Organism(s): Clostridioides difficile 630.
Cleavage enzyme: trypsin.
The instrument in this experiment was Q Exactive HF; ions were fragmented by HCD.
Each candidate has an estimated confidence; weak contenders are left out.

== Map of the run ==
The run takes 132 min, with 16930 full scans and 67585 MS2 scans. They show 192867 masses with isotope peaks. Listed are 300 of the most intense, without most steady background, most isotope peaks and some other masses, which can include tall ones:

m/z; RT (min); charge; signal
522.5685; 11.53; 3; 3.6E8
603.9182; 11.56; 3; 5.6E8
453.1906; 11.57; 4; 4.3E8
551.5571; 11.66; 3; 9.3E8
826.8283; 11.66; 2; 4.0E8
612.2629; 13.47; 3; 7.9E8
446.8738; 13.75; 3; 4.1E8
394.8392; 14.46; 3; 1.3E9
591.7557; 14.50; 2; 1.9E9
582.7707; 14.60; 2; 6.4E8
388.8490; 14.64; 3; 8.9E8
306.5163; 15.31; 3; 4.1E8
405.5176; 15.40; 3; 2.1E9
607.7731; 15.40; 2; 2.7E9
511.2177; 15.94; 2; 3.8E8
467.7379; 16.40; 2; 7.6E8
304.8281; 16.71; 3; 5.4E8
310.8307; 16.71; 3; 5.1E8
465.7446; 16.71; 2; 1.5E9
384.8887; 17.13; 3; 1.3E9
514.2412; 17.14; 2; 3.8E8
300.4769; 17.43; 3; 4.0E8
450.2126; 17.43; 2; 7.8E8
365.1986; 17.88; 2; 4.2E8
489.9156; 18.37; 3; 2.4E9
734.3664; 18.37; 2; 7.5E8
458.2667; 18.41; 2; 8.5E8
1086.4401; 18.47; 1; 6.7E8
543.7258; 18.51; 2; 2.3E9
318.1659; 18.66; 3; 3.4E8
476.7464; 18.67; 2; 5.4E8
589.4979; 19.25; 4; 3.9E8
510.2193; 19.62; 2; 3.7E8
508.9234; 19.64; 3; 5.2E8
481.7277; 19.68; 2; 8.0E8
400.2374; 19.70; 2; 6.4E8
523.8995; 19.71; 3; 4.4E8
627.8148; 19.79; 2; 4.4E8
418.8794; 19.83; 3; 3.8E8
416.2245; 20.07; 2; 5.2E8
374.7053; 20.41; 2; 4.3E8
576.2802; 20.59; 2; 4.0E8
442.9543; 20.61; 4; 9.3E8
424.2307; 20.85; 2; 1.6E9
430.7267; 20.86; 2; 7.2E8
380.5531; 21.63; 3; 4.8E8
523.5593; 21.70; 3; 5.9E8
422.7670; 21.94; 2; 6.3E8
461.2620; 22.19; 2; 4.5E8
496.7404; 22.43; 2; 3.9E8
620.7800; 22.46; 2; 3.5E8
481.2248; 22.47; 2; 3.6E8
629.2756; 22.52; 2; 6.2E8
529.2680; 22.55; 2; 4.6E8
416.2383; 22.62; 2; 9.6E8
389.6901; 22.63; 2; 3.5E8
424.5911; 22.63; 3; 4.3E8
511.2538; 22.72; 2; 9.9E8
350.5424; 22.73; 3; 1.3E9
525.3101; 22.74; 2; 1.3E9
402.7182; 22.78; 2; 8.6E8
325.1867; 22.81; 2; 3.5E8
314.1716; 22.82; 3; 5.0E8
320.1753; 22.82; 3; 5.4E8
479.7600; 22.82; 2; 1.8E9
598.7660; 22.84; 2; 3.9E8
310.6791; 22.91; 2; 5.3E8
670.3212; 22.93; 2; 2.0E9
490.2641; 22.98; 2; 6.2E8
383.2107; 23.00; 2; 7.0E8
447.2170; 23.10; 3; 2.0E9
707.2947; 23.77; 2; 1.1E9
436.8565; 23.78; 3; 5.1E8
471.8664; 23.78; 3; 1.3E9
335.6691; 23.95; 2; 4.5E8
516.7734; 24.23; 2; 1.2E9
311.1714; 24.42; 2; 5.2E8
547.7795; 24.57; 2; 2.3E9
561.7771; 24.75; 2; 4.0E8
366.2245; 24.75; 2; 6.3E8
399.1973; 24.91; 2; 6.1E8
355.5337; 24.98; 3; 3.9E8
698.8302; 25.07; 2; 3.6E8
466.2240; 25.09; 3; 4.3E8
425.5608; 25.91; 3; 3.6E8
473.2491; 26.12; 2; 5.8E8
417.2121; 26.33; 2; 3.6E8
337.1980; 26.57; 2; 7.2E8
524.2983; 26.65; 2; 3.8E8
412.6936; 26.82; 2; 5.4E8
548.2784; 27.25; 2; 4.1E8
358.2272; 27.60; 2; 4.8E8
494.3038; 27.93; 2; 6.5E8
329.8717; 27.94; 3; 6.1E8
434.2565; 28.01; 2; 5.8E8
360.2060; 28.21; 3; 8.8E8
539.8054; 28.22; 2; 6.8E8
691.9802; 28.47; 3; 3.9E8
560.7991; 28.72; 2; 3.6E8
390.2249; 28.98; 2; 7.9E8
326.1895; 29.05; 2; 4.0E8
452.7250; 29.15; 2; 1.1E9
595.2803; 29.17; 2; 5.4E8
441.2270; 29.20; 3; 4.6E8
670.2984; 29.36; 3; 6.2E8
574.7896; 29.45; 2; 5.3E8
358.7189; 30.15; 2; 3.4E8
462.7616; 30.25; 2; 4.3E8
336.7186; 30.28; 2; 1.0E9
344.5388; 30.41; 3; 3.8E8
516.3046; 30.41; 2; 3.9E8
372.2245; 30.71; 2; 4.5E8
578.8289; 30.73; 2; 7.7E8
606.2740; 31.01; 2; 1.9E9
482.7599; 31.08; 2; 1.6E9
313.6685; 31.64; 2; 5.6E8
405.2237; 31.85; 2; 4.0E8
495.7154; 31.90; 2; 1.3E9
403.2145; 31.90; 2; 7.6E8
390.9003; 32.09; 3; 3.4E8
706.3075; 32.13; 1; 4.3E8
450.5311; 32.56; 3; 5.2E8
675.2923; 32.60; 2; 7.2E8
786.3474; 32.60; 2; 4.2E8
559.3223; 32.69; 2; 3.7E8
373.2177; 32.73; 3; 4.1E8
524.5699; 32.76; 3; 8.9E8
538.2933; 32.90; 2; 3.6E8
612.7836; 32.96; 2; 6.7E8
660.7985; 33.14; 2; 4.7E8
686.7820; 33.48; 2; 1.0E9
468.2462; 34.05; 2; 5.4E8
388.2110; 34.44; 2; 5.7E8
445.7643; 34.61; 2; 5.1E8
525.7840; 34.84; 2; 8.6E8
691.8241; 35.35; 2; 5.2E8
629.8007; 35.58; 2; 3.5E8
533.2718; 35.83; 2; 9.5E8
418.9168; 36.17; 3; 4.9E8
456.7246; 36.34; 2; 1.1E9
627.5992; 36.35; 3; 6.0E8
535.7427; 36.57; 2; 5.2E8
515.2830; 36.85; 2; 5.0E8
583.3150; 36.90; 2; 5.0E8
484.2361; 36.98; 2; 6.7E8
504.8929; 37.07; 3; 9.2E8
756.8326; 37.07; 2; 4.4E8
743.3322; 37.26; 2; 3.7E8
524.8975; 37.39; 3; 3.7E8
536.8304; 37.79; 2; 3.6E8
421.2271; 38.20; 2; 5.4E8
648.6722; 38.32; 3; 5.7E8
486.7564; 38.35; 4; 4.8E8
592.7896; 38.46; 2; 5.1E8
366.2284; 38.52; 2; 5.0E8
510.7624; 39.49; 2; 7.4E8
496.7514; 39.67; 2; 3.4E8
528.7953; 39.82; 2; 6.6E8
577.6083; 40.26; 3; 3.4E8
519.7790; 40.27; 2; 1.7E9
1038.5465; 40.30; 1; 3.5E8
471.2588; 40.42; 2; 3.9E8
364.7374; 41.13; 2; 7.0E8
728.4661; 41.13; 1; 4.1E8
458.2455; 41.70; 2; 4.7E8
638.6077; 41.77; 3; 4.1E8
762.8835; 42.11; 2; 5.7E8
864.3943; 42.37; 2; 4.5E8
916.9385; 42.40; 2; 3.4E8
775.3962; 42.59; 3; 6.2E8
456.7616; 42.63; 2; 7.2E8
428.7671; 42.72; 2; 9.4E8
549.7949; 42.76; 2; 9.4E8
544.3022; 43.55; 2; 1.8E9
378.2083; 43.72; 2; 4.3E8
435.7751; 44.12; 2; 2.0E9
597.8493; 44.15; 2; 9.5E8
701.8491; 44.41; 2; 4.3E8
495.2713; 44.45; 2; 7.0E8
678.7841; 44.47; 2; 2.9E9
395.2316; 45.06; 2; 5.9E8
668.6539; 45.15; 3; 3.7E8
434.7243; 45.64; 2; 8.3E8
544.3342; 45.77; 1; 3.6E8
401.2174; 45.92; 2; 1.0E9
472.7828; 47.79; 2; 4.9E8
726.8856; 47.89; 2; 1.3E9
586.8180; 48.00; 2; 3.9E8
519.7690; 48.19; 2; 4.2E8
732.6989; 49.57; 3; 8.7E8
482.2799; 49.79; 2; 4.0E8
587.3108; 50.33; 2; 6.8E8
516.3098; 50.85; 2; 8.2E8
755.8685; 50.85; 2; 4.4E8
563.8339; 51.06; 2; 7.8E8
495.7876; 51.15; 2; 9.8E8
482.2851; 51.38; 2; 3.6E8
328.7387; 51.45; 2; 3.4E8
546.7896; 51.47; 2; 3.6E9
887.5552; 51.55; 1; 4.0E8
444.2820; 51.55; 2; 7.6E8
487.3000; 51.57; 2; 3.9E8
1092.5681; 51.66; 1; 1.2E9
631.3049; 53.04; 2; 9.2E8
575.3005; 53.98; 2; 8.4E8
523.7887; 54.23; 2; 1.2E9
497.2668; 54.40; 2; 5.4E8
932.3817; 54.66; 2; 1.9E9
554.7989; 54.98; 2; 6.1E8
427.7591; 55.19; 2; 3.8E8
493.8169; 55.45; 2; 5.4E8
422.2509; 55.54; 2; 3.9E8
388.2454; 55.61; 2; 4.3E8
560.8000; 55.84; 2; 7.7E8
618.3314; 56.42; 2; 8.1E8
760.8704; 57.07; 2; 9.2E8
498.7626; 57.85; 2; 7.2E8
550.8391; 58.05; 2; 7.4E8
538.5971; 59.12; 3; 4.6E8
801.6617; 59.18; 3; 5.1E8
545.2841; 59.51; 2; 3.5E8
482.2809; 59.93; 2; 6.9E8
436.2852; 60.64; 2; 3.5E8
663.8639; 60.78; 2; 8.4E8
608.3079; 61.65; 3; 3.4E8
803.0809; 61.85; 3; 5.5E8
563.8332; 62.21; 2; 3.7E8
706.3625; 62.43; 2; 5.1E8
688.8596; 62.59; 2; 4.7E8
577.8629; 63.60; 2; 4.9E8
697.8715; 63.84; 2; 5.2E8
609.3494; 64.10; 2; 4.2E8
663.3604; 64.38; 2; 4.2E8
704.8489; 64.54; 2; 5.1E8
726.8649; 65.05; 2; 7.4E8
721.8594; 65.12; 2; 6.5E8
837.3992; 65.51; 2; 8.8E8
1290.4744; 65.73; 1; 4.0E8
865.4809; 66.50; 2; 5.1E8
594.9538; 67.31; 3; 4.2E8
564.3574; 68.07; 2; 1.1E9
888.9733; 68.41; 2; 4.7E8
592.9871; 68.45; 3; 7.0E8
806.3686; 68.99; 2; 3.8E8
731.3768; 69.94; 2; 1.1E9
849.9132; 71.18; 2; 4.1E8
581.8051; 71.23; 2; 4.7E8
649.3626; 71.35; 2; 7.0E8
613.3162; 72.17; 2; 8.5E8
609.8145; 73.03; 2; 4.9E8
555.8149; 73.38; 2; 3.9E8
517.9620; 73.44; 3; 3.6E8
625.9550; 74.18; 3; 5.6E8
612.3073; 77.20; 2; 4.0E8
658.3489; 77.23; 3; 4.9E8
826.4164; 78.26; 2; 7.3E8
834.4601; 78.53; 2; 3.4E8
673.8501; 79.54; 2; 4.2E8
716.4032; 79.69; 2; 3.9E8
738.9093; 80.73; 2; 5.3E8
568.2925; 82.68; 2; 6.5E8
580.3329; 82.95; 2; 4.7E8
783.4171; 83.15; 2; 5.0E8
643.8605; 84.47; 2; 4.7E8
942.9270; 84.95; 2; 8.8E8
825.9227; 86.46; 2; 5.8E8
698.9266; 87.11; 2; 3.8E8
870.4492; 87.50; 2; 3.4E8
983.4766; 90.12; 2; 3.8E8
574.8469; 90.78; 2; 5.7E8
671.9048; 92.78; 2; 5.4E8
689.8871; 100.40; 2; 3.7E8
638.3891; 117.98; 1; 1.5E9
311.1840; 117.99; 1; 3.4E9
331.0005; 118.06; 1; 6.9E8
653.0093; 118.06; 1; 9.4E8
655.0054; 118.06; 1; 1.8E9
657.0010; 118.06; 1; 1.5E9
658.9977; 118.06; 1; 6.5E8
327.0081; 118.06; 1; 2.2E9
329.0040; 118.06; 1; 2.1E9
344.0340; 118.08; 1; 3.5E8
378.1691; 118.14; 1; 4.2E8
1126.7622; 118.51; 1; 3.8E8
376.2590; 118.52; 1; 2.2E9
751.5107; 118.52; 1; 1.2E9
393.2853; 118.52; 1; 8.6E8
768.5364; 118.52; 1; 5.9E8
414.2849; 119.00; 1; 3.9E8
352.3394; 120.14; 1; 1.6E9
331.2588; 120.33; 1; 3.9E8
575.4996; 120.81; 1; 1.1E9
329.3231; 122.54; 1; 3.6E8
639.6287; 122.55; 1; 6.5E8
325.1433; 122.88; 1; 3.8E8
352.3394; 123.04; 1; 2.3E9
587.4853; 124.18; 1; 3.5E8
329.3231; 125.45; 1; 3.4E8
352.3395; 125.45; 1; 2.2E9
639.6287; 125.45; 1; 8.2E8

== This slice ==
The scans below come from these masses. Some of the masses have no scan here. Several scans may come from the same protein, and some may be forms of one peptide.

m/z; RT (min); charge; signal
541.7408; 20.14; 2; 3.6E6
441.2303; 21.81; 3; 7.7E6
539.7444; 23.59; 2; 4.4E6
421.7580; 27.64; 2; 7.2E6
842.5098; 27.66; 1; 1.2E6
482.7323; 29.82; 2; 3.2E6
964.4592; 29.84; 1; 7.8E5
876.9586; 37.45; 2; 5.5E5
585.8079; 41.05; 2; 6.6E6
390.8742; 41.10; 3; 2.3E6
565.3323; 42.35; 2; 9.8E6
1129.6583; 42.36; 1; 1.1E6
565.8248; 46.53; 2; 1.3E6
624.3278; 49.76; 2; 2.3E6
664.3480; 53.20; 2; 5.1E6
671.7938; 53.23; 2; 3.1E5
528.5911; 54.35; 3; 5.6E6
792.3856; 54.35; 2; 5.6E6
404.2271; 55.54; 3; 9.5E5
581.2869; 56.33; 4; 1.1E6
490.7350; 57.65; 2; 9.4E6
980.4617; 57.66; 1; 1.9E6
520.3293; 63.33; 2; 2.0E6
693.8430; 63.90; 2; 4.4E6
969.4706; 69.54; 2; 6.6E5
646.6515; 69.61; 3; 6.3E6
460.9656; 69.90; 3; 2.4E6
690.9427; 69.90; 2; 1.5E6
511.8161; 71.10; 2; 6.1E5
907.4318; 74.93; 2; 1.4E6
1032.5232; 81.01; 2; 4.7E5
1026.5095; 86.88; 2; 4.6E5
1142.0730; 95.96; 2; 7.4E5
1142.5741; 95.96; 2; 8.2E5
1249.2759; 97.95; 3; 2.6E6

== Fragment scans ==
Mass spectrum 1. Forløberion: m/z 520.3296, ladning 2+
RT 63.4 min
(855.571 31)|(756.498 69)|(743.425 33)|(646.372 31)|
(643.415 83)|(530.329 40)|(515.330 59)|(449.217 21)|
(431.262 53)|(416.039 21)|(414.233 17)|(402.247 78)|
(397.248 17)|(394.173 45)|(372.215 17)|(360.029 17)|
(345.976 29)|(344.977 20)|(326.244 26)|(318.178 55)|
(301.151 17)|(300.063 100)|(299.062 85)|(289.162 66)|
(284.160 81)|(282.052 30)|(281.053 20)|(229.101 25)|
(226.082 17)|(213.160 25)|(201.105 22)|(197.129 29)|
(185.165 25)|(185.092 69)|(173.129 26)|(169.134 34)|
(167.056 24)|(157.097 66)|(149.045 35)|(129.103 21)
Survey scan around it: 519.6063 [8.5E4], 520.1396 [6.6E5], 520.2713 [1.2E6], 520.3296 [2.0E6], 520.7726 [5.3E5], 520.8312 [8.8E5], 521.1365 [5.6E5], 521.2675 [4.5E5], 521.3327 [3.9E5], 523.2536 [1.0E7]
Labelled peaks:
y1-H2O 129.103
a2 157.097
b2 185.092
b3 284.160
y3-NH3 301.151
y3 318.178
VIL internal 326.244
b4 397.248
y4-NH3 414.233
y4 431.262
y5 530.329
y6 643.415
y7 756.498
y8 855.571
Likeliest peptide: SPVILVINGK
Estimated confidence: 0.99
Not ruled out: none
From: Cobyrinate a,c-diamide synthase (cobB, Q180T2)

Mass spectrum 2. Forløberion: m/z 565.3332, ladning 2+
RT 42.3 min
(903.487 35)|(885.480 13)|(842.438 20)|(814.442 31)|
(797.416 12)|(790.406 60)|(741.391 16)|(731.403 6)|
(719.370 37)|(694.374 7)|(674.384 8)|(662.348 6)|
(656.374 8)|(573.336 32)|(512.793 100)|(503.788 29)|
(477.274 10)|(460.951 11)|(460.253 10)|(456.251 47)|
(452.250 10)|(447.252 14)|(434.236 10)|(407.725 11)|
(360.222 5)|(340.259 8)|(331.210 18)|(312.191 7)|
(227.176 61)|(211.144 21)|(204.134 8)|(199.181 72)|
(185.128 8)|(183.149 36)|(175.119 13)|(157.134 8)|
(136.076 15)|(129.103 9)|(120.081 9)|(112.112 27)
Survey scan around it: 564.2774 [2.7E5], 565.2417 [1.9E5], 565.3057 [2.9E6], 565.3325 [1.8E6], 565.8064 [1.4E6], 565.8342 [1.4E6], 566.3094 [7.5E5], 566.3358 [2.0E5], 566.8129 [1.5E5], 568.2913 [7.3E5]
Labelled peaks:
y1-H2O 129.103
a2 199.181
y2 204.134
b2 227.176
b3 340.259
y4 360.222
y5 447.252
y10^2+ 452.250
y7 662.348
y8 719.370
y9 790.406
y10-H2O 885.480
y10 903.487
Likeliest peptide: ILIAGTNSGVGK
Estimated confidence: 0.99
Not ruled out: none
From: Cobyrinate a,c-diamide synthase (cobB, Q180T2)

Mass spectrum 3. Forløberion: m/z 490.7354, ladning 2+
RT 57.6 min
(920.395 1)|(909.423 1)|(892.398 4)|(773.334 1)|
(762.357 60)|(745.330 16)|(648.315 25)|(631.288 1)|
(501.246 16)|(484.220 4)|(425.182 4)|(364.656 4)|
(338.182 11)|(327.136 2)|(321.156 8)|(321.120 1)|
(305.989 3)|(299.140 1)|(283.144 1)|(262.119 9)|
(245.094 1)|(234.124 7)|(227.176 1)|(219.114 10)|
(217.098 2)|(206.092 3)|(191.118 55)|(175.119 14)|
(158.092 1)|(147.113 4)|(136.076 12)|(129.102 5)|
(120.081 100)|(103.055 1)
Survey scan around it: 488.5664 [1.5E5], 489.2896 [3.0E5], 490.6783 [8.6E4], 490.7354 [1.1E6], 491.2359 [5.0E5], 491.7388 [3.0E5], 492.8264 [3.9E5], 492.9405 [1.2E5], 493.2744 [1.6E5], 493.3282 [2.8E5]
Labelled peaks:
F immonium 120.081
Y immonium 136.076
y1-NH3 158.092
y1 175.119
a2 191.118
b2 219.114
FN-CO internal 234.124
FN internal 262.119
YY-CO internal 299.140
y2-NH3 321.156
YY internal 327.136
y2 338.182
NFY internal 425.182
y3-NH3 484.220
y3 501.246
y4-NH3 631.288
y4 648.315
y5-NH3 745.330
y5 762.357
y6-NH3 892.398
y6 909.423
Likeliest peptide: AFNFYYR
Estimated confidence: 0.99
Not ruled out: none
From: Cobyrinate a,c-diamide synthase (cobB, Q180T2)

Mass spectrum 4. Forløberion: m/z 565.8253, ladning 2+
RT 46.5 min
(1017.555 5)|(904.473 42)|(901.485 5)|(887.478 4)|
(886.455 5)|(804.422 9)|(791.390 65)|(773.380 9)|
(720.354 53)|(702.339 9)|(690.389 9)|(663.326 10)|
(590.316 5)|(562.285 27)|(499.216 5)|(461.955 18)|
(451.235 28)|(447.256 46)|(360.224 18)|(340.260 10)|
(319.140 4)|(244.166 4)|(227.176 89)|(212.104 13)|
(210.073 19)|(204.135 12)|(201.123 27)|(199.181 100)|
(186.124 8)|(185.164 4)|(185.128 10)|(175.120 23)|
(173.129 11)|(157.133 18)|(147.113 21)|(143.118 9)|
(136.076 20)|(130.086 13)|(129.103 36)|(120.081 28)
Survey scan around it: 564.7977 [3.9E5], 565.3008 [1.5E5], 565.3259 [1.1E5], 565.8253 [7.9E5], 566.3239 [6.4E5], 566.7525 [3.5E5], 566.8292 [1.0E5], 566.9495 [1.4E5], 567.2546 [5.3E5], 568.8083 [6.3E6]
Against scan 2, this peptide measures about 0.98 Da heavier. The peaks in common include scan 2's b2, b3, y2, y4 and y5. Shifted by that mass: scan 2's y7 to 663.326, y8 to 720.354, y9 to 791.390, y10 to 904.473.
Labelled peaks:
y1-H2O 129.103
y1-NH3 130.086
y1 147.113
IA-CO internal 157.133
IA internal 185.128
y2-H2O 186.124
a2 199.181
y2 204.135
b2 227.176
b3 340.260
y4 360.224
y5 447.256
y6 562.285
y7 663.326
y8-H2O 702.339
y8 720.354
y9-H2O 773.380
y9 791.390
y10-H2O 886.455
y10 904.473
y11 1017.555
Likeliest peptide: ILIAGTN(+0.98)SGVGK
Estimated confidence: 0.99
Not ruled out: none
From: Cobyrinate a,c-diamide synthase (cobB, Q180T2)

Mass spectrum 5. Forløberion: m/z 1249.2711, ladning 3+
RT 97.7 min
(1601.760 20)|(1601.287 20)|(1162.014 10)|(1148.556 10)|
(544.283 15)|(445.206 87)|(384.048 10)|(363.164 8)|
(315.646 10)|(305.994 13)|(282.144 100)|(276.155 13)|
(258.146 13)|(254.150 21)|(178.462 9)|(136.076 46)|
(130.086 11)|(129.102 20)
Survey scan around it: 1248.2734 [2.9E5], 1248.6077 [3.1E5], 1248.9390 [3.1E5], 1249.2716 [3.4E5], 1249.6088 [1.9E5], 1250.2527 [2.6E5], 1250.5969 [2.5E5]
Labelled peaks: none made
Likeliest peptide: none found

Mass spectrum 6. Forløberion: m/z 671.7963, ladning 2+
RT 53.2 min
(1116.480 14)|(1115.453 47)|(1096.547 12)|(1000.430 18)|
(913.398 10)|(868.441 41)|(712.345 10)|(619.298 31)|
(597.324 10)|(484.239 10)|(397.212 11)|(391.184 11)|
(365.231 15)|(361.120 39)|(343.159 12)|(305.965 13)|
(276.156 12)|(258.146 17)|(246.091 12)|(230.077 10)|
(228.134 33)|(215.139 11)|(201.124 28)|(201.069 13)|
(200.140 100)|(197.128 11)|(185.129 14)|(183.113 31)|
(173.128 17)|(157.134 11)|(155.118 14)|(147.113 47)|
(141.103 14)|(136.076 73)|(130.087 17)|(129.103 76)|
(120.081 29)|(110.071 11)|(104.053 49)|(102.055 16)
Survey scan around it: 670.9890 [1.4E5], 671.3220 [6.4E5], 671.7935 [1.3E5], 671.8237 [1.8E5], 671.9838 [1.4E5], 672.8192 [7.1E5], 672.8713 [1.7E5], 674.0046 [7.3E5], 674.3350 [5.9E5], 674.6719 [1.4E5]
Labelled peaks:
E immonium 102.055
M immonium 104.053
y1-H2O 129.103
y1-NH3 130.087
Y immonium 136.076
y1 147.113
a2 200.140
b2 228.134
y2-H2O 258.146
y2 276.156
b3 343.159
y3 391.184
y5 619.298
y7 913.398
y8 1000.430
y9 1115.453
Likeliest peptide: NLDSYMLDDEK
Estimated confidence: 0.99
Not ruled out: none
From: Cobyrinate a,c-diamide synthase (cobB, Q180T2)

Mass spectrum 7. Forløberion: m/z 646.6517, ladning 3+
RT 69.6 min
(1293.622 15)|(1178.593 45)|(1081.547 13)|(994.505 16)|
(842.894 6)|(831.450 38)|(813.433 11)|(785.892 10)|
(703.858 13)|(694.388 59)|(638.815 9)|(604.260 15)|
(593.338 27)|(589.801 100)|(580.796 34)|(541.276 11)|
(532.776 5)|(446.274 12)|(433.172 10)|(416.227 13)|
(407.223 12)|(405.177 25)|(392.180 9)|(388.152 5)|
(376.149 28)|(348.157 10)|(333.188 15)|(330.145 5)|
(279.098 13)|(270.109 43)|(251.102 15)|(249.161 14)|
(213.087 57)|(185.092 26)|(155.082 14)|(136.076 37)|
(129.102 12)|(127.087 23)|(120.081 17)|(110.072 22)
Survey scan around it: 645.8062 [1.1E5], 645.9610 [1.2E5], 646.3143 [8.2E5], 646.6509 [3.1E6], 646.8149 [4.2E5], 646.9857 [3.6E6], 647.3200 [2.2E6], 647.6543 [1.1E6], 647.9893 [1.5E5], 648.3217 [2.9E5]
Labelled peaks:
H immonium 110.072
F immonium 120.081
GP-CO internal 127.087
a2 129.102
Y immonium 136.076
GP internal 155.082
PS internal 185.092
PD internal 213.087
SY internal 251.102
GPD internal 270.109
DY internal 279.098
PSY-H2O internal 330.145
y3 333.188
PSY internal 348.157
PDY internal 376.149
DYI internal 392.180
y7-H2O^2+ 407.223
y7^2+ 416.227
GPDY internal 433.172
y4 446.274
y9^2+ 541.276
y10-H2O^2+ 580.796
y10^2+ 589.801
y5 593.338
PDYID internal 604.260
y6 694.388
y12^2+ 703.858
y7-H2O 813.433
y7 831.450
y14^2+ 842.894
y8 994.505
y9 1081.547
y10 1178.593
y11 1293.622
Likeliest peptide: VGPDYIDPSYHTFITGR
Estimated confidence: 0.99
Not ruled out: none
From: Cobyrinate a,c-diamide synthase (cobB, Q180T2)

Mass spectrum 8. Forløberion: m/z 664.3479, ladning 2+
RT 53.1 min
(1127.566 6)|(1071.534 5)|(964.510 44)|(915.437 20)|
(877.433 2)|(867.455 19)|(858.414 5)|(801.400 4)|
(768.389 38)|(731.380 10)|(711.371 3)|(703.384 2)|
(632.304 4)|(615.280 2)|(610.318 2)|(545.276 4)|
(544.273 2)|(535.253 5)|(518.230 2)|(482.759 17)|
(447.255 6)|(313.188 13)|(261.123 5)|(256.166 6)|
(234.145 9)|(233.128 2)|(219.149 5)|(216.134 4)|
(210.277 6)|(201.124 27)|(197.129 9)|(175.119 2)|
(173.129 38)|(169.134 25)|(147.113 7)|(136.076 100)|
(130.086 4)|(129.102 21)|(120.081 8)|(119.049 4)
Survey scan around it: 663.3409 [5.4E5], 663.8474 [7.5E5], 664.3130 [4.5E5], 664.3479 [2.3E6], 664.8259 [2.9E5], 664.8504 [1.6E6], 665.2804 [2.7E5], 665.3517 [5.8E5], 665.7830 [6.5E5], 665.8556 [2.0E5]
Labelled peaks:
y1-H2O 129.102
y1-NH3 130.086
Y immonium 136.076
y1 147.113
PV-CO internal 169.134
a2 173.129
PV internal 197.129
b2 201.124
y2-H2O 216.134
YP-CO internal 233.128
y2 234.145
YP internal 261.123
y4 447.255
y9^2+ 482.759
y5 610.318
PVGTYN internal 632.304
y6 711.371
y7 768.389
y8 867.455
y9 964.510
y10 1127.566
Likeliest peptide: SLYPVGTYNVSK
Estimated confidence: 0.99
Not ruled out: none
From: tRNA-binding protein (CD630_29640, Q184F3)

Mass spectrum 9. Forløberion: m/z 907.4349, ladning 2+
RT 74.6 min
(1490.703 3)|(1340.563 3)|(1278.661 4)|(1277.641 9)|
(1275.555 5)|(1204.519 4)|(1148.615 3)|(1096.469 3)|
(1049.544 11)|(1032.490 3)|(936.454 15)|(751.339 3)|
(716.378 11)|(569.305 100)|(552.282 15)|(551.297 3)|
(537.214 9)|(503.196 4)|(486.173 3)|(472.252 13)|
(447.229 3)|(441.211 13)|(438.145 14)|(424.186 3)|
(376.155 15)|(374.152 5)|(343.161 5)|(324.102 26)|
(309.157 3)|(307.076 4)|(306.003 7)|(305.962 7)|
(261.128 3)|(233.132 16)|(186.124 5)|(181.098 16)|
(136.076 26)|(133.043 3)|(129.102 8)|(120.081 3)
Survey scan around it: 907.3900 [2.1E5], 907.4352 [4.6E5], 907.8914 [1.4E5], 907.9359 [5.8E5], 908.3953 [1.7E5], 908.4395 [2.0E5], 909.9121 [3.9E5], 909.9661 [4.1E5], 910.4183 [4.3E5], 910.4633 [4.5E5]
Labelled peaks:
F immonium 120.081
y1-H2O 129.102
C(cam) immonium 133.043
Y immonium 136.076
PPN internal 309.157
b2 324.102
NVE internal 343.161
C(+57.02)NV internal 374.152
b3 438.145
y4 472.252
C(+57.02)NVE internal 503.196
b4 537.214
y5-NH3 552.282
y5 569.305
y6 716.378
y8 936.454
y9 1049.544
y10 1148.615
Likeliest peptide: YC(+57.02)NVEVLGYFPPNNK
Estimated confidence: 0.99
Not ruled out: none
From: Cobyrinate a,c-diamide synthase (cobB, Q180T2)

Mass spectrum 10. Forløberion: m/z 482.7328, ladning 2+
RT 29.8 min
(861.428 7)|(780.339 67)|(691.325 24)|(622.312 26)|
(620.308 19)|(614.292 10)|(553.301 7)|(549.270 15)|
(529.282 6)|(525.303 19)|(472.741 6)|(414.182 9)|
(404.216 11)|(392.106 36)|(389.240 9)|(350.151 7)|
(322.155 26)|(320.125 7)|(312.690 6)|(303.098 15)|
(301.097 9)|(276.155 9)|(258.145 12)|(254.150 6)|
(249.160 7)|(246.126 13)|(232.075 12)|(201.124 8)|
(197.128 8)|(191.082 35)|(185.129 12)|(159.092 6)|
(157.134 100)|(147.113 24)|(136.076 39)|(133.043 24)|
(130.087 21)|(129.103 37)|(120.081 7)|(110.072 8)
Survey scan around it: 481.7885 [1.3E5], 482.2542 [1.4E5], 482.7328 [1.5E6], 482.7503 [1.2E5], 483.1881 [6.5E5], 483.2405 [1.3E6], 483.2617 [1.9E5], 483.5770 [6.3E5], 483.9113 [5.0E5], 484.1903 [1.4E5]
Labelled peaks:
y1-H2O 129.103
y1-NH3 130.087
C(cam) immonium 133.043
y1 147.113
a2 157.134
b2 185.129
y2-H2O 258.145
y2 276.155
y3 389.240
C(+57.02)AC(+57.02) internal 392.106
y4 549.270
y5 620.308
y6 780.339
Likeliest peptide: AIC(+57.02)AC(+57.02)IEK
Estimated confidence: 0.99
Not ruled out: none
From: Pyrroline-5-carboxylate reductase (proC, Q18C14)

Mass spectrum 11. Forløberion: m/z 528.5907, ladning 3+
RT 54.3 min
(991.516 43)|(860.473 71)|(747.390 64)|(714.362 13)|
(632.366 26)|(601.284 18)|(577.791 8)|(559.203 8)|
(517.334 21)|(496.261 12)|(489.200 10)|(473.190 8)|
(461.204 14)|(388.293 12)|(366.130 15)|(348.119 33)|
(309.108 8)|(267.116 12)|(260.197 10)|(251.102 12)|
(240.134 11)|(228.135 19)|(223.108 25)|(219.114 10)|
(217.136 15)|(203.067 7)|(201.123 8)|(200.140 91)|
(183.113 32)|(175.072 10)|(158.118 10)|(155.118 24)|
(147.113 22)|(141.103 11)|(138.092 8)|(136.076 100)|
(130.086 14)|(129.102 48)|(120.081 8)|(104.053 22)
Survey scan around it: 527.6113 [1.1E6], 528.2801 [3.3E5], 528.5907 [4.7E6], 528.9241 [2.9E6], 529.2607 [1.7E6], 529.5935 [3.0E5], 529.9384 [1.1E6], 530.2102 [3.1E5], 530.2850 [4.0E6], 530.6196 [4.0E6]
Compared with scan 6, the neutral mass is about 241.17 Da heavier. The peaks in common include scan 6's b2 and y1. Shifted by that mass: scan 6's y2 to 517.334 (y4 here), y3 to 632.366 (y5 here), y5 to 860.473 (y7 here).
Labelled peaks:
M immonium 104.053
y1-H2O 129.102
y1-NH3 130.086
Y immonium 136.076
y1 147.113
DS-CO internal 175.072
a2 200.140
DS internal 203.067
SY-CO internal 223.108
b2 228.135
SY internal 251.102
y2 260.197
DSY-H2O internal 348.119
DSY internal 366.130
y3 388.293
LDDE internal 473.190
y8^2+ 496.261
y4 517.334
y9^2+ 577.791
y5 632.366
y6 747.390
y7 860.473
y8 991.516
Likeliest peptide: NLDSYMLDDEKIK
Estimated confidence: 0.99
Not ruled out: none
From: Cobyrinate a,c-diamide synthase (cobB, Q180T2)

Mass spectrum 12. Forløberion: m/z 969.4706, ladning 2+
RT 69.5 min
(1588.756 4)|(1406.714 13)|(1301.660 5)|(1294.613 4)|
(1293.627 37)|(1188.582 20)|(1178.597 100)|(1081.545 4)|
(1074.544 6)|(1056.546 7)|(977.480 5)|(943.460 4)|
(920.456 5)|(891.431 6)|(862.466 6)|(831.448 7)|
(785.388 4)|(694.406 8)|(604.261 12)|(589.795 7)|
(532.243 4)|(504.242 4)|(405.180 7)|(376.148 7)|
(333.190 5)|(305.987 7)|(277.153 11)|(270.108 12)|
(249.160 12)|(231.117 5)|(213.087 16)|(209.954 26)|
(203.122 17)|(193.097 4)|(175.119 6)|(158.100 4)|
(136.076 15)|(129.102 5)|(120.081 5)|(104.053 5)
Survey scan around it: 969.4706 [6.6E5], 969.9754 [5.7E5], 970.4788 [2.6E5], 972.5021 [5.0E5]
Same neutral mass as scan 7, at another charge and at about the same time. Recurring here: that scan's y3, y7, y9, y10 and y11.
Labelled peaks:
F immonium 120.081
a2 129.102
Y immonium 136.076
y1 175.119
PD internal 213.087
YI-CO internal 249.160
GPD internal 270.108
YI internal 277.153
y3 333.190
PDY internal 376.148
b5 532.243
PDYID internal 604.261
y13^2+ 785.388
y7 831.448
y15^2+ 891.431
y8-NH3 977.480
y9 1081.545
y10 1178.597
y11 1293.627
y12 1406.714
Likeliest peptide: VGPDYIDPSYHTFITGR
Estimated confidence: 0.99
Not ruled out: none
From: Cobyrinate a,c-diamide synthase (cobB, Q180T2)

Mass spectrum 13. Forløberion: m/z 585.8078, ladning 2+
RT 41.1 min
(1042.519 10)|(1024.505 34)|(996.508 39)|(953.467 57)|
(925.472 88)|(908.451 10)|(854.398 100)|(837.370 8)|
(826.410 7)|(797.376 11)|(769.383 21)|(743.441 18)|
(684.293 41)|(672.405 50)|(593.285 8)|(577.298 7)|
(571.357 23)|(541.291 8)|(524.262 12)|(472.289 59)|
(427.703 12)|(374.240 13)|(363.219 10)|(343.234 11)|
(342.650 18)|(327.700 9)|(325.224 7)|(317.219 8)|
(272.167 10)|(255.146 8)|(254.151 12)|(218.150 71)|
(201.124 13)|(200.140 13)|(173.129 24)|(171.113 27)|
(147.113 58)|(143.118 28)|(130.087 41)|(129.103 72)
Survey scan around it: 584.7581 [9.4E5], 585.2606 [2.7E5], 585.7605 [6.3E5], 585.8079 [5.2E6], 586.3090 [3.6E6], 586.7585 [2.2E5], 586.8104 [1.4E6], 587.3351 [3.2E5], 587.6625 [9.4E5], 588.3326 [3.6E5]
Labelled peaks:
y1-H2O 129.103
y1-NH3 130.087
IG-CO internal 143.118
y1 147.113
IG internal 171.113
y2-H2O 200.140
y2-NH3 201.124
y2 218.150
y3 317.219
b5^2+ 342.650
y4 374.240
b7^2+ 427.703
b4 524.262
prec-NH3^2+ 577.298
b5 684.293
a6 769.383
b6 797.376
b7-NH3 837.370
b7 854.398
a8 925.472
b8 953.467
a9 996.508
b9 1024.505
Likeliest peptide: RFGYC(+57.02)IGVAK
Estimated confidence: 0.99
Not ruled out: none
From: Cobyrinate a,c-diamide synthase (cobB, Q180T2)

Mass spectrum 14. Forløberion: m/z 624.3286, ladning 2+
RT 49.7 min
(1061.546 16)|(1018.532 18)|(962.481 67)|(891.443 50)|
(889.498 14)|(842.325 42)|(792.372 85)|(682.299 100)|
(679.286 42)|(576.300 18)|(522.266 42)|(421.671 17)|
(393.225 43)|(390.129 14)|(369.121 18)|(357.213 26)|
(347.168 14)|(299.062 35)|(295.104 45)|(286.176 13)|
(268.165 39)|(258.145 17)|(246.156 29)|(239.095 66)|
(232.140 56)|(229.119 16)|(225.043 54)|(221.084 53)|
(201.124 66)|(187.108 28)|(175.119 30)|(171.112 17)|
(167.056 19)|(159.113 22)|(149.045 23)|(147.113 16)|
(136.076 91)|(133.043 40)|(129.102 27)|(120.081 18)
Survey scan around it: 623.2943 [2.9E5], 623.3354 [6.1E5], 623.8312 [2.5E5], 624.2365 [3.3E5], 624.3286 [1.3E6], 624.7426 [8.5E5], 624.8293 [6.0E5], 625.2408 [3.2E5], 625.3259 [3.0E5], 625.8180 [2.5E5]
Labelled peaks:
y1-H2O 129.102
y1 147.113
a2 201.124
b2 229.119
y7-NH3^2+ 393.225
y5 576.300
y8 889.498
Likeliest peptide: DIESIIGEDKK selected as M+1
Estimated confidence: 0.60
Not ruled out: none
From: Pyrroline-5-carboxylate reductase (proC, Q18C14), if the peptide is right

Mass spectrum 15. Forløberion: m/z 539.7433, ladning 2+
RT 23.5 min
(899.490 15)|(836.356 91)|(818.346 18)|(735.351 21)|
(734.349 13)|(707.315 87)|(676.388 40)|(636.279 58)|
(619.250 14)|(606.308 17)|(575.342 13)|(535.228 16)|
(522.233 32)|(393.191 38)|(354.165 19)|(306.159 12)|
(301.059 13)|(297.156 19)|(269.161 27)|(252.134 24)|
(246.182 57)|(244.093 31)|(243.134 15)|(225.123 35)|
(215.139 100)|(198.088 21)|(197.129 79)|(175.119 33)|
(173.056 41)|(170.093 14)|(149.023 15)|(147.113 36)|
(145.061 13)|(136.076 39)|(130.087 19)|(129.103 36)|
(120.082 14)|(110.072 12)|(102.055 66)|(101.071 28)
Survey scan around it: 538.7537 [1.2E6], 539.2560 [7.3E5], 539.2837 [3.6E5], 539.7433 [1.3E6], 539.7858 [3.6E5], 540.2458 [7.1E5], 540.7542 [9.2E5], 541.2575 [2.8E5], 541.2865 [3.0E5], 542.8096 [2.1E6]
Labelled peaks:
a1 102.055
y1 175.119
a2 215.139
b2-H2O 225.123
b2 243.134
NE internal 244.093
y2 306.159
y6^2+ 354.165
y3 393.191
y4 522.233
y5-NH3 619.250
y5 636.279
y6 707.315
y7-H2O 818.346
y7 836.356
Likeliest peptide: ELEANESMR
Estimated confidence: 0.99
Not ruled out: none
From: Cobyrinate a,c-diamide synthase (cobB, Q180T2)

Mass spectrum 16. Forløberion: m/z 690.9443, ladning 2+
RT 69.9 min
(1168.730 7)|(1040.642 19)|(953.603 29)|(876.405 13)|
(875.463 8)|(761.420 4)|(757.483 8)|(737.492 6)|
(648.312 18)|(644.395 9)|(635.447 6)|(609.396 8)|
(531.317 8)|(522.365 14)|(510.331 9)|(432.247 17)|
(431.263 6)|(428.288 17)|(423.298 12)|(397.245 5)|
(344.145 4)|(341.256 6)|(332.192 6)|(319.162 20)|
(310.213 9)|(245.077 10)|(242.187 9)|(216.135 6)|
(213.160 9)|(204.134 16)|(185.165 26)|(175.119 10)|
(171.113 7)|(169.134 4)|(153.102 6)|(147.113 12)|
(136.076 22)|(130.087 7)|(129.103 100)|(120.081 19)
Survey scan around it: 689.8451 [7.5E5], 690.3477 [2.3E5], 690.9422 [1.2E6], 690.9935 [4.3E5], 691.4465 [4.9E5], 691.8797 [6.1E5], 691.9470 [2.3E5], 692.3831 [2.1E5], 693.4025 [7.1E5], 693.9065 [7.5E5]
Labelled peaks:
y1-H2O 129.103
y1-NH3 130.087
y1 147.113
a2 185.165
y2 204.134
b2 213.160
KS internal 216.135
LK internal 242.187
PVI internal 310.213
y3 319.162
b3 341.256
SPVI internal 397.245
PVIL internal 423.298
b4 428.288
y4 432.247
PVILV internal 522.365
y5 531.317
PVILVI internal 635.447
y6 644.395
b7 737.492
y7 757.483
y9 953.603
y10 1040.642
y11 1168.730
Likeliest peptide: VLKSPVILVIN(+0.98)GK
Estimated confidence: 0.99
Not ruled out: none
From: Cobyrinate a,c-diamide synthase (cobB, Q180T2)

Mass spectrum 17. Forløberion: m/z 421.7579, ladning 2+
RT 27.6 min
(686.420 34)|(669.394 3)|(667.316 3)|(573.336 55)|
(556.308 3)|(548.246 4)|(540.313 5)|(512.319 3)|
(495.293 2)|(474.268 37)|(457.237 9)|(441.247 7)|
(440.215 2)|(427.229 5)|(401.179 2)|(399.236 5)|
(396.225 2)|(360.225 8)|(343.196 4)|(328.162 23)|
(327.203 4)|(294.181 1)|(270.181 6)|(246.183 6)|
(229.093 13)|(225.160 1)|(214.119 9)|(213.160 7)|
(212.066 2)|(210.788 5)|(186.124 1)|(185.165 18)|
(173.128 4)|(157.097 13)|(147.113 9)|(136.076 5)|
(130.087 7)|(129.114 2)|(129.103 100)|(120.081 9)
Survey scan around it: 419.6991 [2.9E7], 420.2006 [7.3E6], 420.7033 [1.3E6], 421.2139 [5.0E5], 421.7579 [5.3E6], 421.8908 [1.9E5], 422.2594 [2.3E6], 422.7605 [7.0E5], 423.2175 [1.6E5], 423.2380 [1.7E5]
Labelled peaks:
a2 129.103
y1-NH3 130.087
y1 147.113
b2 157.097
VI-CO internal 185.165
VN-CO internal 186.124
VI internal 213.160
VN internal 214.119
NN internal 229.093
y2 246.183
b3 270.181
IVN internal 327.203
VNN internal 328.162
y3-NH3 343.196
y3 360.225
VNNV internal 427.229
IVNN internal 441.247
y4-NH3 457.237
y4 474.268
y5-NH3 556.308
y5 573.336
y6-NH3 669.394
y6 686.420
Likeliest peptide: GVIVNNVK
Estimated confidence: 0.99
Not ruled out: none
From: Cobyrinate a,c-diamide synthase (cobB, Q180T2)

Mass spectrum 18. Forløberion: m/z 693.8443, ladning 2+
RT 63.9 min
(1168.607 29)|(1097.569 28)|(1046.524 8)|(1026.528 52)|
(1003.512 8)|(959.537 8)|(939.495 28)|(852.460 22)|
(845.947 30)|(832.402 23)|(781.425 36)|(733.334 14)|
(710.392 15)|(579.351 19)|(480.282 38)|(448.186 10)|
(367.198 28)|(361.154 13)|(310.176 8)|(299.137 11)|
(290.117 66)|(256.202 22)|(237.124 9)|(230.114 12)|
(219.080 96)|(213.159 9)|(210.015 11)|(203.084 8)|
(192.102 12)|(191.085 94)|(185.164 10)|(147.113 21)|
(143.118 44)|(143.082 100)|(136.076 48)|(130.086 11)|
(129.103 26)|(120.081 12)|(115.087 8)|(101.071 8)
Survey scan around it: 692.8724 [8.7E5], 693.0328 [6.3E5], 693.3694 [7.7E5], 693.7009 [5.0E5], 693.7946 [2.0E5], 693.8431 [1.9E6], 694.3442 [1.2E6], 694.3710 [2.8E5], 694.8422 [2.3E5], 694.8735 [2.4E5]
Labelled peaks:
AA-CO internal 115.087
y1-H2O 129.103
y1-NH3 130.086
Y immonium 136.076
AA internal 143.082
y1 147.113
VL-CO internal 185.164
a2 191.085
MA internal 203.084
VL internal 213.159
b2 219.080
AAS internal 230.114
b3 290.117
y2 310.176
b4 361.154
y3 367.198
b5 448.186
y4 480.282
y5 579.351
y6 710.392
y7 781.425
y8 852.460
y9 939.495
y10 1026.528
y11 1097.569
y12 1168.607
Likeliest peptide: SMAASSAAMVLGYK
Estimated confidence: 0.99
Not ruled out: none
From: Cobyrinate a,c-diamide synthase (cobB, Q180T2)

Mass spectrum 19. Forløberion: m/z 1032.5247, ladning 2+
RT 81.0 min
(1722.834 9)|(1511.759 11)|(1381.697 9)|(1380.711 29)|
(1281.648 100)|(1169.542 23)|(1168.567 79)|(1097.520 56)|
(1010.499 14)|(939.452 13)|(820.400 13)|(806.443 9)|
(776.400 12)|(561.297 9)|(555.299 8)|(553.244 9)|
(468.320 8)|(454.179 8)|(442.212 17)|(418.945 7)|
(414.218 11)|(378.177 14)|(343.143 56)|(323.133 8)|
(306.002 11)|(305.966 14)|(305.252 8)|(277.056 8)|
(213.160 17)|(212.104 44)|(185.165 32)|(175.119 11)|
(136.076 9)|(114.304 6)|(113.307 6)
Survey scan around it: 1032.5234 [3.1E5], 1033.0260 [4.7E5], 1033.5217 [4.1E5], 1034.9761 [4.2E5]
Labelled peaks:
Y immonium 136.076
y1 175.119
a2 185.165
PN internal 212.104
b2 213.160
PNM internal 343.143
PNMV internal 442.212
PNMVI internal 555.299
y5 561.297
y7 776.400
y8 939.452
y9 1010.499
y10 1097.520
y11 1168.567
y12 1281.648
y13 1380.711
y14 1511.759
y16 1722.834
Likeliest peptide: LVEPNMVIASAYSQGTLDR
Estimated confidence: 0.99
Not ruled out: none
From: Pyrroline-5-carboxylate reductase (proC, Q18C14)

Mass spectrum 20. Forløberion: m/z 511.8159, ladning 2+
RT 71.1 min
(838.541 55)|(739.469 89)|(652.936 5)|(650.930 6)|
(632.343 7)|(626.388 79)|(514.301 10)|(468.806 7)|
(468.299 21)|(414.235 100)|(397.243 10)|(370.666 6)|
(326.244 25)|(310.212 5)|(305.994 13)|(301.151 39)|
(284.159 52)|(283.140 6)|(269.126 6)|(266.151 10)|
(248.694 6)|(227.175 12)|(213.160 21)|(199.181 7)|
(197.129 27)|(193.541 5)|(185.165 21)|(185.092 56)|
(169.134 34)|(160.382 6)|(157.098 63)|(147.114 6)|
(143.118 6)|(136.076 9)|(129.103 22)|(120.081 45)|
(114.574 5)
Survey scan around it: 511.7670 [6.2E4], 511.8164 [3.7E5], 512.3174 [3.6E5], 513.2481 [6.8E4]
Compared with scan 1, the neutral mass is about 17.03 Da lighter. The peaks in common include scan 1's b2, b3 and b4. Moved by the same mass: that scan's y3 to 301.151, y4 to 414.235, y6 to 626.388, y7 to 739.469, y8 to 838.541.
Labelled peaks:
y1-H2O 129.103
y1 147.114
a2 157.098
PV-CO internal 169.134
b2 185.092
VI-CO internal 185.165
PV internal 197.129
IL-CO internal 199.181
VI internal 213.160
IL internal 227.175
b3-H2O 266.151
y3-H2O 283.140
b3 284.159
y3 301.151
PVI internal 310.212
VIL internal 326.244
b4 397.243
y4 414.235
y9^2+ 468.299
y6 626.388
y7 739.469
y8 838.541
Likeliest peptide: SPVILVIN(-17.03)GK
Estimated confidence: 0.75
Not ruled out: none
From: Cobyrinate a,c-diamide synthase (cobB, Q180T2), if the peptide is right

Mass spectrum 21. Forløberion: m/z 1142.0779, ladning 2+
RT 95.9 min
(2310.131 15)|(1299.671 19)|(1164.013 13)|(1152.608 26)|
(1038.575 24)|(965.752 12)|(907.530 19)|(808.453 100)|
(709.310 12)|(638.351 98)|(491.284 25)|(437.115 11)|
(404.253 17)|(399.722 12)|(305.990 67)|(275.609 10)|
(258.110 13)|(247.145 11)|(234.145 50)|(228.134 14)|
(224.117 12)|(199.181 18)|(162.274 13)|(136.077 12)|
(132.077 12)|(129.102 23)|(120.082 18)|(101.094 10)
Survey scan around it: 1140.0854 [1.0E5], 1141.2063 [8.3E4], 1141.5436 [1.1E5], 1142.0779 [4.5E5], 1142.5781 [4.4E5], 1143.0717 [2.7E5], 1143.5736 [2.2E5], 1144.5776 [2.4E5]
Labelled peaks:
F immonium 120.082
y1-H2O 129.102
a2 199.181
LN internal 228.134
y2 234.145
QE internal 258.110
y4 404.253
y5 491.284
y6 638.351
y8 808.453
y9 907.530
y10 1038.575
y11 1152.608
y12 1299.671
Likeliest peptide: LLNQEEQEFNMVGIFSGISK
Estimated confidence: 0.90
Not ruled out: none
From: Cobyrinate a,c-diamide synthase (cobB, Q180T2)

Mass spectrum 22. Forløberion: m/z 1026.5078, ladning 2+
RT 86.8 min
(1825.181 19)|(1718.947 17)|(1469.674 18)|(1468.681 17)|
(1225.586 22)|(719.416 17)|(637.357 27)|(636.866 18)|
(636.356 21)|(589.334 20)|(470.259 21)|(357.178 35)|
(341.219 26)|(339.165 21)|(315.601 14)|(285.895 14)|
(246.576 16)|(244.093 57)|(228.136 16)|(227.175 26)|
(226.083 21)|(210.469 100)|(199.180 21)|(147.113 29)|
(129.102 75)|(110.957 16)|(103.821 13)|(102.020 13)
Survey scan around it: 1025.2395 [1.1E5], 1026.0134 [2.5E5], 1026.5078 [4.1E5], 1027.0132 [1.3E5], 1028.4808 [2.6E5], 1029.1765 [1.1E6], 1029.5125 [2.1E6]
Labelled peaks:
y1-H2O 129.102
y1 147.113
a2 199.180
b2 227.175
INE-H2O internal 339.165
b3 341.219
INE internal 357.178
b4 470.259
y5 589.334
y10 1225.586
y12 1468.681
y12 isotope 1469.674
Likeliest peptide: LINEINEFC(+57.02)DTINQSLK selected as M+1
Estimated confidence: 0.90
Not ruled out: none
From: tRNA-binding protein (CD630_29640, Q184F3)

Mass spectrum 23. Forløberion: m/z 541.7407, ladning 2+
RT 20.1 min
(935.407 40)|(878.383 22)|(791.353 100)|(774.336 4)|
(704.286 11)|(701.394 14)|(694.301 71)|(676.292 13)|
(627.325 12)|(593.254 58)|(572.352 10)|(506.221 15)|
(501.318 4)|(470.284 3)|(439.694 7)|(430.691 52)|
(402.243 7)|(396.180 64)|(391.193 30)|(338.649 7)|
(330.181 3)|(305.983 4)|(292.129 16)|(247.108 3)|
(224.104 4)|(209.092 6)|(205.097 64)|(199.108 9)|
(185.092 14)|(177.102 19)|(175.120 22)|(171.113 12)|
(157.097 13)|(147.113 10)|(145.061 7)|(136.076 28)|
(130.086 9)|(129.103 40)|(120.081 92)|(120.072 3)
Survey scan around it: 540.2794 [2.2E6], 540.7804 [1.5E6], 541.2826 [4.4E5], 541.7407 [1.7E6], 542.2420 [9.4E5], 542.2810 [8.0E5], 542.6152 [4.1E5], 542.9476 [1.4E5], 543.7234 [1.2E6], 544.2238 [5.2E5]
Labelled peaks:
F immonium 120.081
GS internal 145.061
SP-CO internal 157.097
PT-CO internal 171.113
y1 175.120
a2 177.102
SP internal 185.092
PT internal 199.108
b2 205.097
b3 292.129
y6-H2O^2+ 338.649
y3 391.193
y7^2+ 396.180
y8-H2O^2+ 430.691
y8^2+ 439.694
y4 506.221
y5 593.254
y6-H2O 676.292
y6 694.301
y7 791.353
y8 878.383
y9 935.407
Likeliest peptide: FGSPTSDSER
Estimated confidence: 0.99
Not ruled out: none
From: tRNA-binding protein (CD630_29640, Q184F3)

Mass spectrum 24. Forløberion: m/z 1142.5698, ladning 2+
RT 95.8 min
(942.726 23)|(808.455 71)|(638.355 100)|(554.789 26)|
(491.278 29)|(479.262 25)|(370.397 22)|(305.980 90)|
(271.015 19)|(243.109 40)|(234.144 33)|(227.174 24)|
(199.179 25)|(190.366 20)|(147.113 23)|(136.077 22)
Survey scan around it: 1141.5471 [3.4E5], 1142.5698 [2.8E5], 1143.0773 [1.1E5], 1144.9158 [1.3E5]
Labelled peaks:
y1 147.113
a2 199.179
b2 227.174
y2 234.144
NQ internal 243.109
y5 491.278
y6 638.355
y8 808.455
Likeliest peptide: LLNQEEQEFNMVGIFSGISK selected as M+1
Estimated confidence: 0.85
Not ruled out: none
From: Cobyrinate a,c-diamide synthase (cobB, Q180T2)

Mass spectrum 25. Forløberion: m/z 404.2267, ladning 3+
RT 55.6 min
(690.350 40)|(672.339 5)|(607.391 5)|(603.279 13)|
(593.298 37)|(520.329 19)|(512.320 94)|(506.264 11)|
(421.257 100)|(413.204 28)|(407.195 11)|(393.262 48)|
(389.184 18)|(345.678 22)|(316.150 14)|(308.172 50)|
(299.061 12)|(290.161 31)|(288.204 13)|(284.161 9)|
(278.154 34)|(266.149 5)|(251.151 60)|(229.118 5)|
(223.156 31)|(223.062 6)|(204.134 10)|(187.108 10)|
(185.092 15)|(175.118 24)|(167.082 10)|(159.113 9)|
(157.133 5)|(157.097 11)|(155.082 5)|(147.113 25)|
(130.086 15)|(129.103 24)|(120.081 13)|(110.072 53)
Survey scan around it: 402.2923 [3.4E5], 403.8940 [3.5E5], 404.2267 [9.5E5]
Labelled peaks:
H immonium 110.072
y1-H2O 129.103
y1-NH3 130.086
y1 147.113
PS-CO internal 157.097
SV-CO internal 159.113
PS-H2O internal 167.082
PS internal 185.092
SV internal 187.108
a2 223.156
VE internal 229.118
b2 251.151
VPS-H2O internal 266.149
y2 278.154
VPS internal 284.161
b3-H2O 290.161
b3 308.172
SVE internal 316.150
y6^2+ 345.678
y3-H2O 389.184
a4 393.262
y3 407.195
PSVE internal 413.204
b4 421.257
y4 506.264
b5 520.329
y5 593.298
y6-H2O 672.339
y6 690.350
Likeliest peptide: HLGLVPSVEMK selected as M+1
Estimated confidence: 0.99
Not ruled out: none
From: Cobyrinate a,c-diamide synthase (cobB, Q180T2)

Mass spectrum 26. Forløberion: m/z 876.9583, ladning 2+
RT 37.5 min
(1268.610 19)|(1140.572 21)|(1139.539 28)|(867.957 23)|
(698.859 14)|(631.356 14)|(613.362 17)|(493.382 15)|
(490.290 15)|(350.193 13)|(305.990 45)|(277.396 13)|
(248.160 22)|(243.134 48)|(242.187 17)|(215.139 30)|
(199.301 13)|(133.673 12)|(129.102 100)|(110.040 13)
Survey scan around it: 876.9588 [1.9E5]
Labelled peaks:
y1-H2O 129.102
a2 215.139
LK internal 242.187
b2 243.134
y2 248.160
y4 490.290
b5 613.362
y12^2+ 698.859
prec-NH3^2+ 867.957
y10 1139.539
y11 1268.610
Likeliest peptide: ELLKEYADGKDIETK selected as M+1
Estimated confidence: 0.90
Not ruled out: none
From: tRNA-binding protein (CD630_29640, Q184F3)

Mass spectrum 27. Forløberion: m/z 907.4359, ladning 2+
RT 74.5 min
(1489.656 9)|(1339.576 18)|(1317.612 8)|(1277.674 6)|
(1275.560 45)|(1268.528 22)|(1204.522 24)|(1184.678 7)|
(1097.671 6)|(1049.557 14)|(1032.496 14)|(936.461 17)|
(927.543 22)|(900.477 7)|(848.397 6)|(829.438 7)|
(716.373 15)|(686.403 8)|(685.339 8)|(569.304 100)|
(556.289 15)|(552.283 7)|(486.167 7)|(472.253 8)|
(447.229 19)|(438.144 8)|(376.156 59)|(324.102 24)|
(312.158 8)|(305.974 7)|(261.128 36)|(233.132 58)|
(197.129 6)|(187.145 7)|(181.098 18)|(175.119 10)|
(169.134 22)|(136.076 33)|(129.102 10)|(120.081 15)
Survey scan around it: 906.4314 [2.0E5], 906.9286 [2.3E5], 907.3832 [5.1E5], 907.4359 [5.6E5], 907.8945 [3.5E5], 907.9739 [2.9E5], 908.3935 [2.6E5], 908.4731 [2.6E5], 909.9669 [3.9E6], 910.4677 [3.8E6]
The same precursor as scan 9 and at about the same time. Shared peaks include scan 9's b2, b3, y4, y5, y6, y8 and y9.
Labelled peaks:
F immonium 120.081
y1-H2O 129.102
Y immonium 136.076
b2 324.102
b3 438.144
y4 472.253
y5-NH3 552.283
y5 569.304
y6 716.373
y8 936.461
y9 1049.557
y11 1277.674
Likeliest peptide: YC(+57.02)NVEVLGYFPPNNK
Estimated confidence: 0.99
Not ruled out: none
From: Cobyrinate a,c-diamide synthase (cobB, Q180T2)
Another precursor seems to contribute: M(+15.99)IDVAGDTM(+15.99)YEFFSR [z=2] - y1 175.119, b2 261.128, b3 376.156, y4 556.289, y6 848.397, y10 1268.528

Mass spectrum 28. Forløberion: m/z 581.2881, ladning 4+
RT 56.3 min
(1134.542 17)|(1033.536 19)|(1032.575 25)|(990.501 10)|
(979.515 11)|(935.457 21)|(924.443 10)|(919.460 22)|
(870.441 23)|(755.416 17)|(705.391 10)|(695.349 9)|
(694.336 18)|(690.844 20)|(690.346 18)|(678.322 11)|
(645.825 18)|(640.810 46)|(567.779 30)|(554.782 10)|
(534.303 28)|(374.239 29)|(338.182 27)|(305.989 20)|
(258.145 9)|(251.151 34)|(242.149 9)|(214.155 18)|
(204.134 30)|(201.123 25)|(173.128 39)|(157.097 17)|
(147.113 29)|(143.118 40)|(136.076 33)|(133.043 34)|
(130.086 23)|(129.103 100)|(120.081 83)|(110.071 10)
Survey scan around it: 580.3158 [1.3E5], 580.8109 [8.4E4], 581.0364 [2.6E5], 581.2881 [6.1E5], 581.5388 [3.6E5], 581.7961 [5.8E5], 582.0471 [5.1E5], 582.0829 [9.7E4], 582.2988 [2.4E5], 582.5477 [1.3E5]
Labelled peaks:
H immonium 110.071
F immonium 120.081
y1-H2O 129.103
y1-NH3 130.086
C(cam) immonium 133.043
Y immonium 136.076
y1 147.113
VG internal 157.097
TV-CO internal 173.128
TV internal 201.123
y2 204.134
b2 251.151
TVG internal 258.145
b3 338.182
y4 374.239
b5 534.303
y10^2+ 554.782
y12^2+ 640.810
y13^2+ 690.346
y13^2+ isotope 690.844
b6 694.336
b8-H2O 924.443
y9 979.515
Likeliest peptide: LHSPVC(+57.02)FTVGDEGEQYKGIGK selected as M+1
Estimated confidence: 0.99
Not ruled out: none
From: tRNA-binding protein (CD630_29640, Q184F3)

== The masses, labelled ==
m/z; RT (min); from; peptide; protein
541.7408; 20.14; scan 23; FGSPTSDSER; tRNA-binding protein (Q184F3)
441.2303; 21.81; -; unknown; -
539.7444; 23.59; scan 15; ELEANESMR; cobB
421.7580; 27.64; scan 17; GVIVNNVK; cobB
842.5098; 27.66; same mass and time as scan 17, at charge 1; GVIVNNVK; cobB
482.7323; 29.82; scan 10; AIC(+57.02)AC(+57.02)IEK; proC
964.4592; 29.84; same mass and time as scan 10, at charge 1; AIC(+57.02)AC(+57.02)IEK; proC
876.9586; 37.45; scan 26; ELLKEYADGKDIETK selected as M+1; tRNA-binding protein (Q184F3)
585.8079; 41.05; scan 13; RFGYC(+57.02)IGVAK; cobB
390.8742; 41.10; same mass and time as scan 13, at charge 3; RFGYC(+57.02)IGVAK; cobB
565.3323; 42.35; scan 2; ILIAGTNSGVGK; cobB
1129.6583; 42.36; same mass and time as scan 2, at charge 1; ILIAGTNSGVGK; cobB
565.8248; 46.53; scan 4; ILIAGTN(+0.98)SGVGK; cobB
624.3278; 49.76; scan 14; DIESIIGEDKK selected as M+1 (uncertain); proC, if the peptide is right
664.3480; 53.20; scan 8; SLYPVGTYNVSK; tRNA-binding protein (Q184F3)
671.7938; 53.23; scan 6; NLDSYMLDDEK; cobB
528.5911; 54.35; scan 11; NLDSYMLDDEKIK; cobB
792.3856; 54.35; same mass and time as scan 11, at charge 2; NLDSYMLDDEKIK; cobB
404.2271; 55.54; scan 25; HLGLVPSVEMK selected as M+1; cobB
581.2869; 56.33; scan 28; LHSPVC(+57.02)FTVGDEGEQYKGIGK selected as M+1; tRNA-binding protein (Q184F3)
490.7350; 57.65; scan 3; AFNFYYR; cobB
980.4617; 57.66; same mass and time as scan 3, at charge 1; AFNFYYR; cobB
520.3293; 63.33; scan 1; SPVILVINGK; cobB
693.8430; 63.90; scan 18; SMAASSAAMVLGYK; cobB
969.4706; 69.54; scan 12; VGPDYIDPSYHTFITGR; cobB
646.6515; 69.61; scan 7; VGPDYIDPSYHTFITGR; cobB
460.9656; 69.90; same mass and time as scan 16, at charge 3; VLKSPVILVIN(+0.98)GK; cobB
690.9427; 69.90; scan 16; VLKSPVILVIN(+0.98)GK; cobB
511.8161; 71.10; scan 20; SPVILVIN(-17.03)GK (uncertain); cobB, if the peptide is right
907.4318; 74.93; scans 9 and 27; YC(+57.02)NVEVLGYFPPNNK; cobB
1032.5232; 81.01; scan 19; LVEPNMVIASAYSQGTLDR; proC
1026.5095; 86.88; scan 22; LINEINEFC(+57.02)DTINQSLK selected as M+1; tRNA-binding protein (Q184F3)
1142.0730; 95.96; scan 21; LLNQEEQEFNMVGIFSGISK; cobB
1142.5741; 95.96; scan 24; LLNQEEQEFNMVGIFSGISK selected as M+1; cobB
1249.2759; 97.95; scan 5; unknown; -

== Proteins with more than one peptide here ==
- Scans 1, 2, 3, 4, 6, 7, 9, 11, 12, 13, 15, 16, 17, 18, 21, 24, 25 and 27: 14 peptides of Cobyrinate a,c-diamide synthase (cobB, Q180T2). These scans cover residues 4-15, 38-54, 58-70, 110-136, 146-153, 168-182, 189-199, 261-267, 310-318, 345-364 and 371-380 of its 458 residues. Scan 20 may belong here too.
- Scans 8, 22, 23, 26 and 28: 5 peptides of tRNA-binding protein (CD630_29640, Q184F3). These scans cover residues 35-51, 112-144, 162-171 and 203-217 of its 220 residues.
- Scans 10 and 19: 2 peptides of Pyrroline-5-carboxylate reductase (proC, Q18C14). These scans cover residues 25-43 and 254-261 of its 267 residues. Scan 14 may belong here too.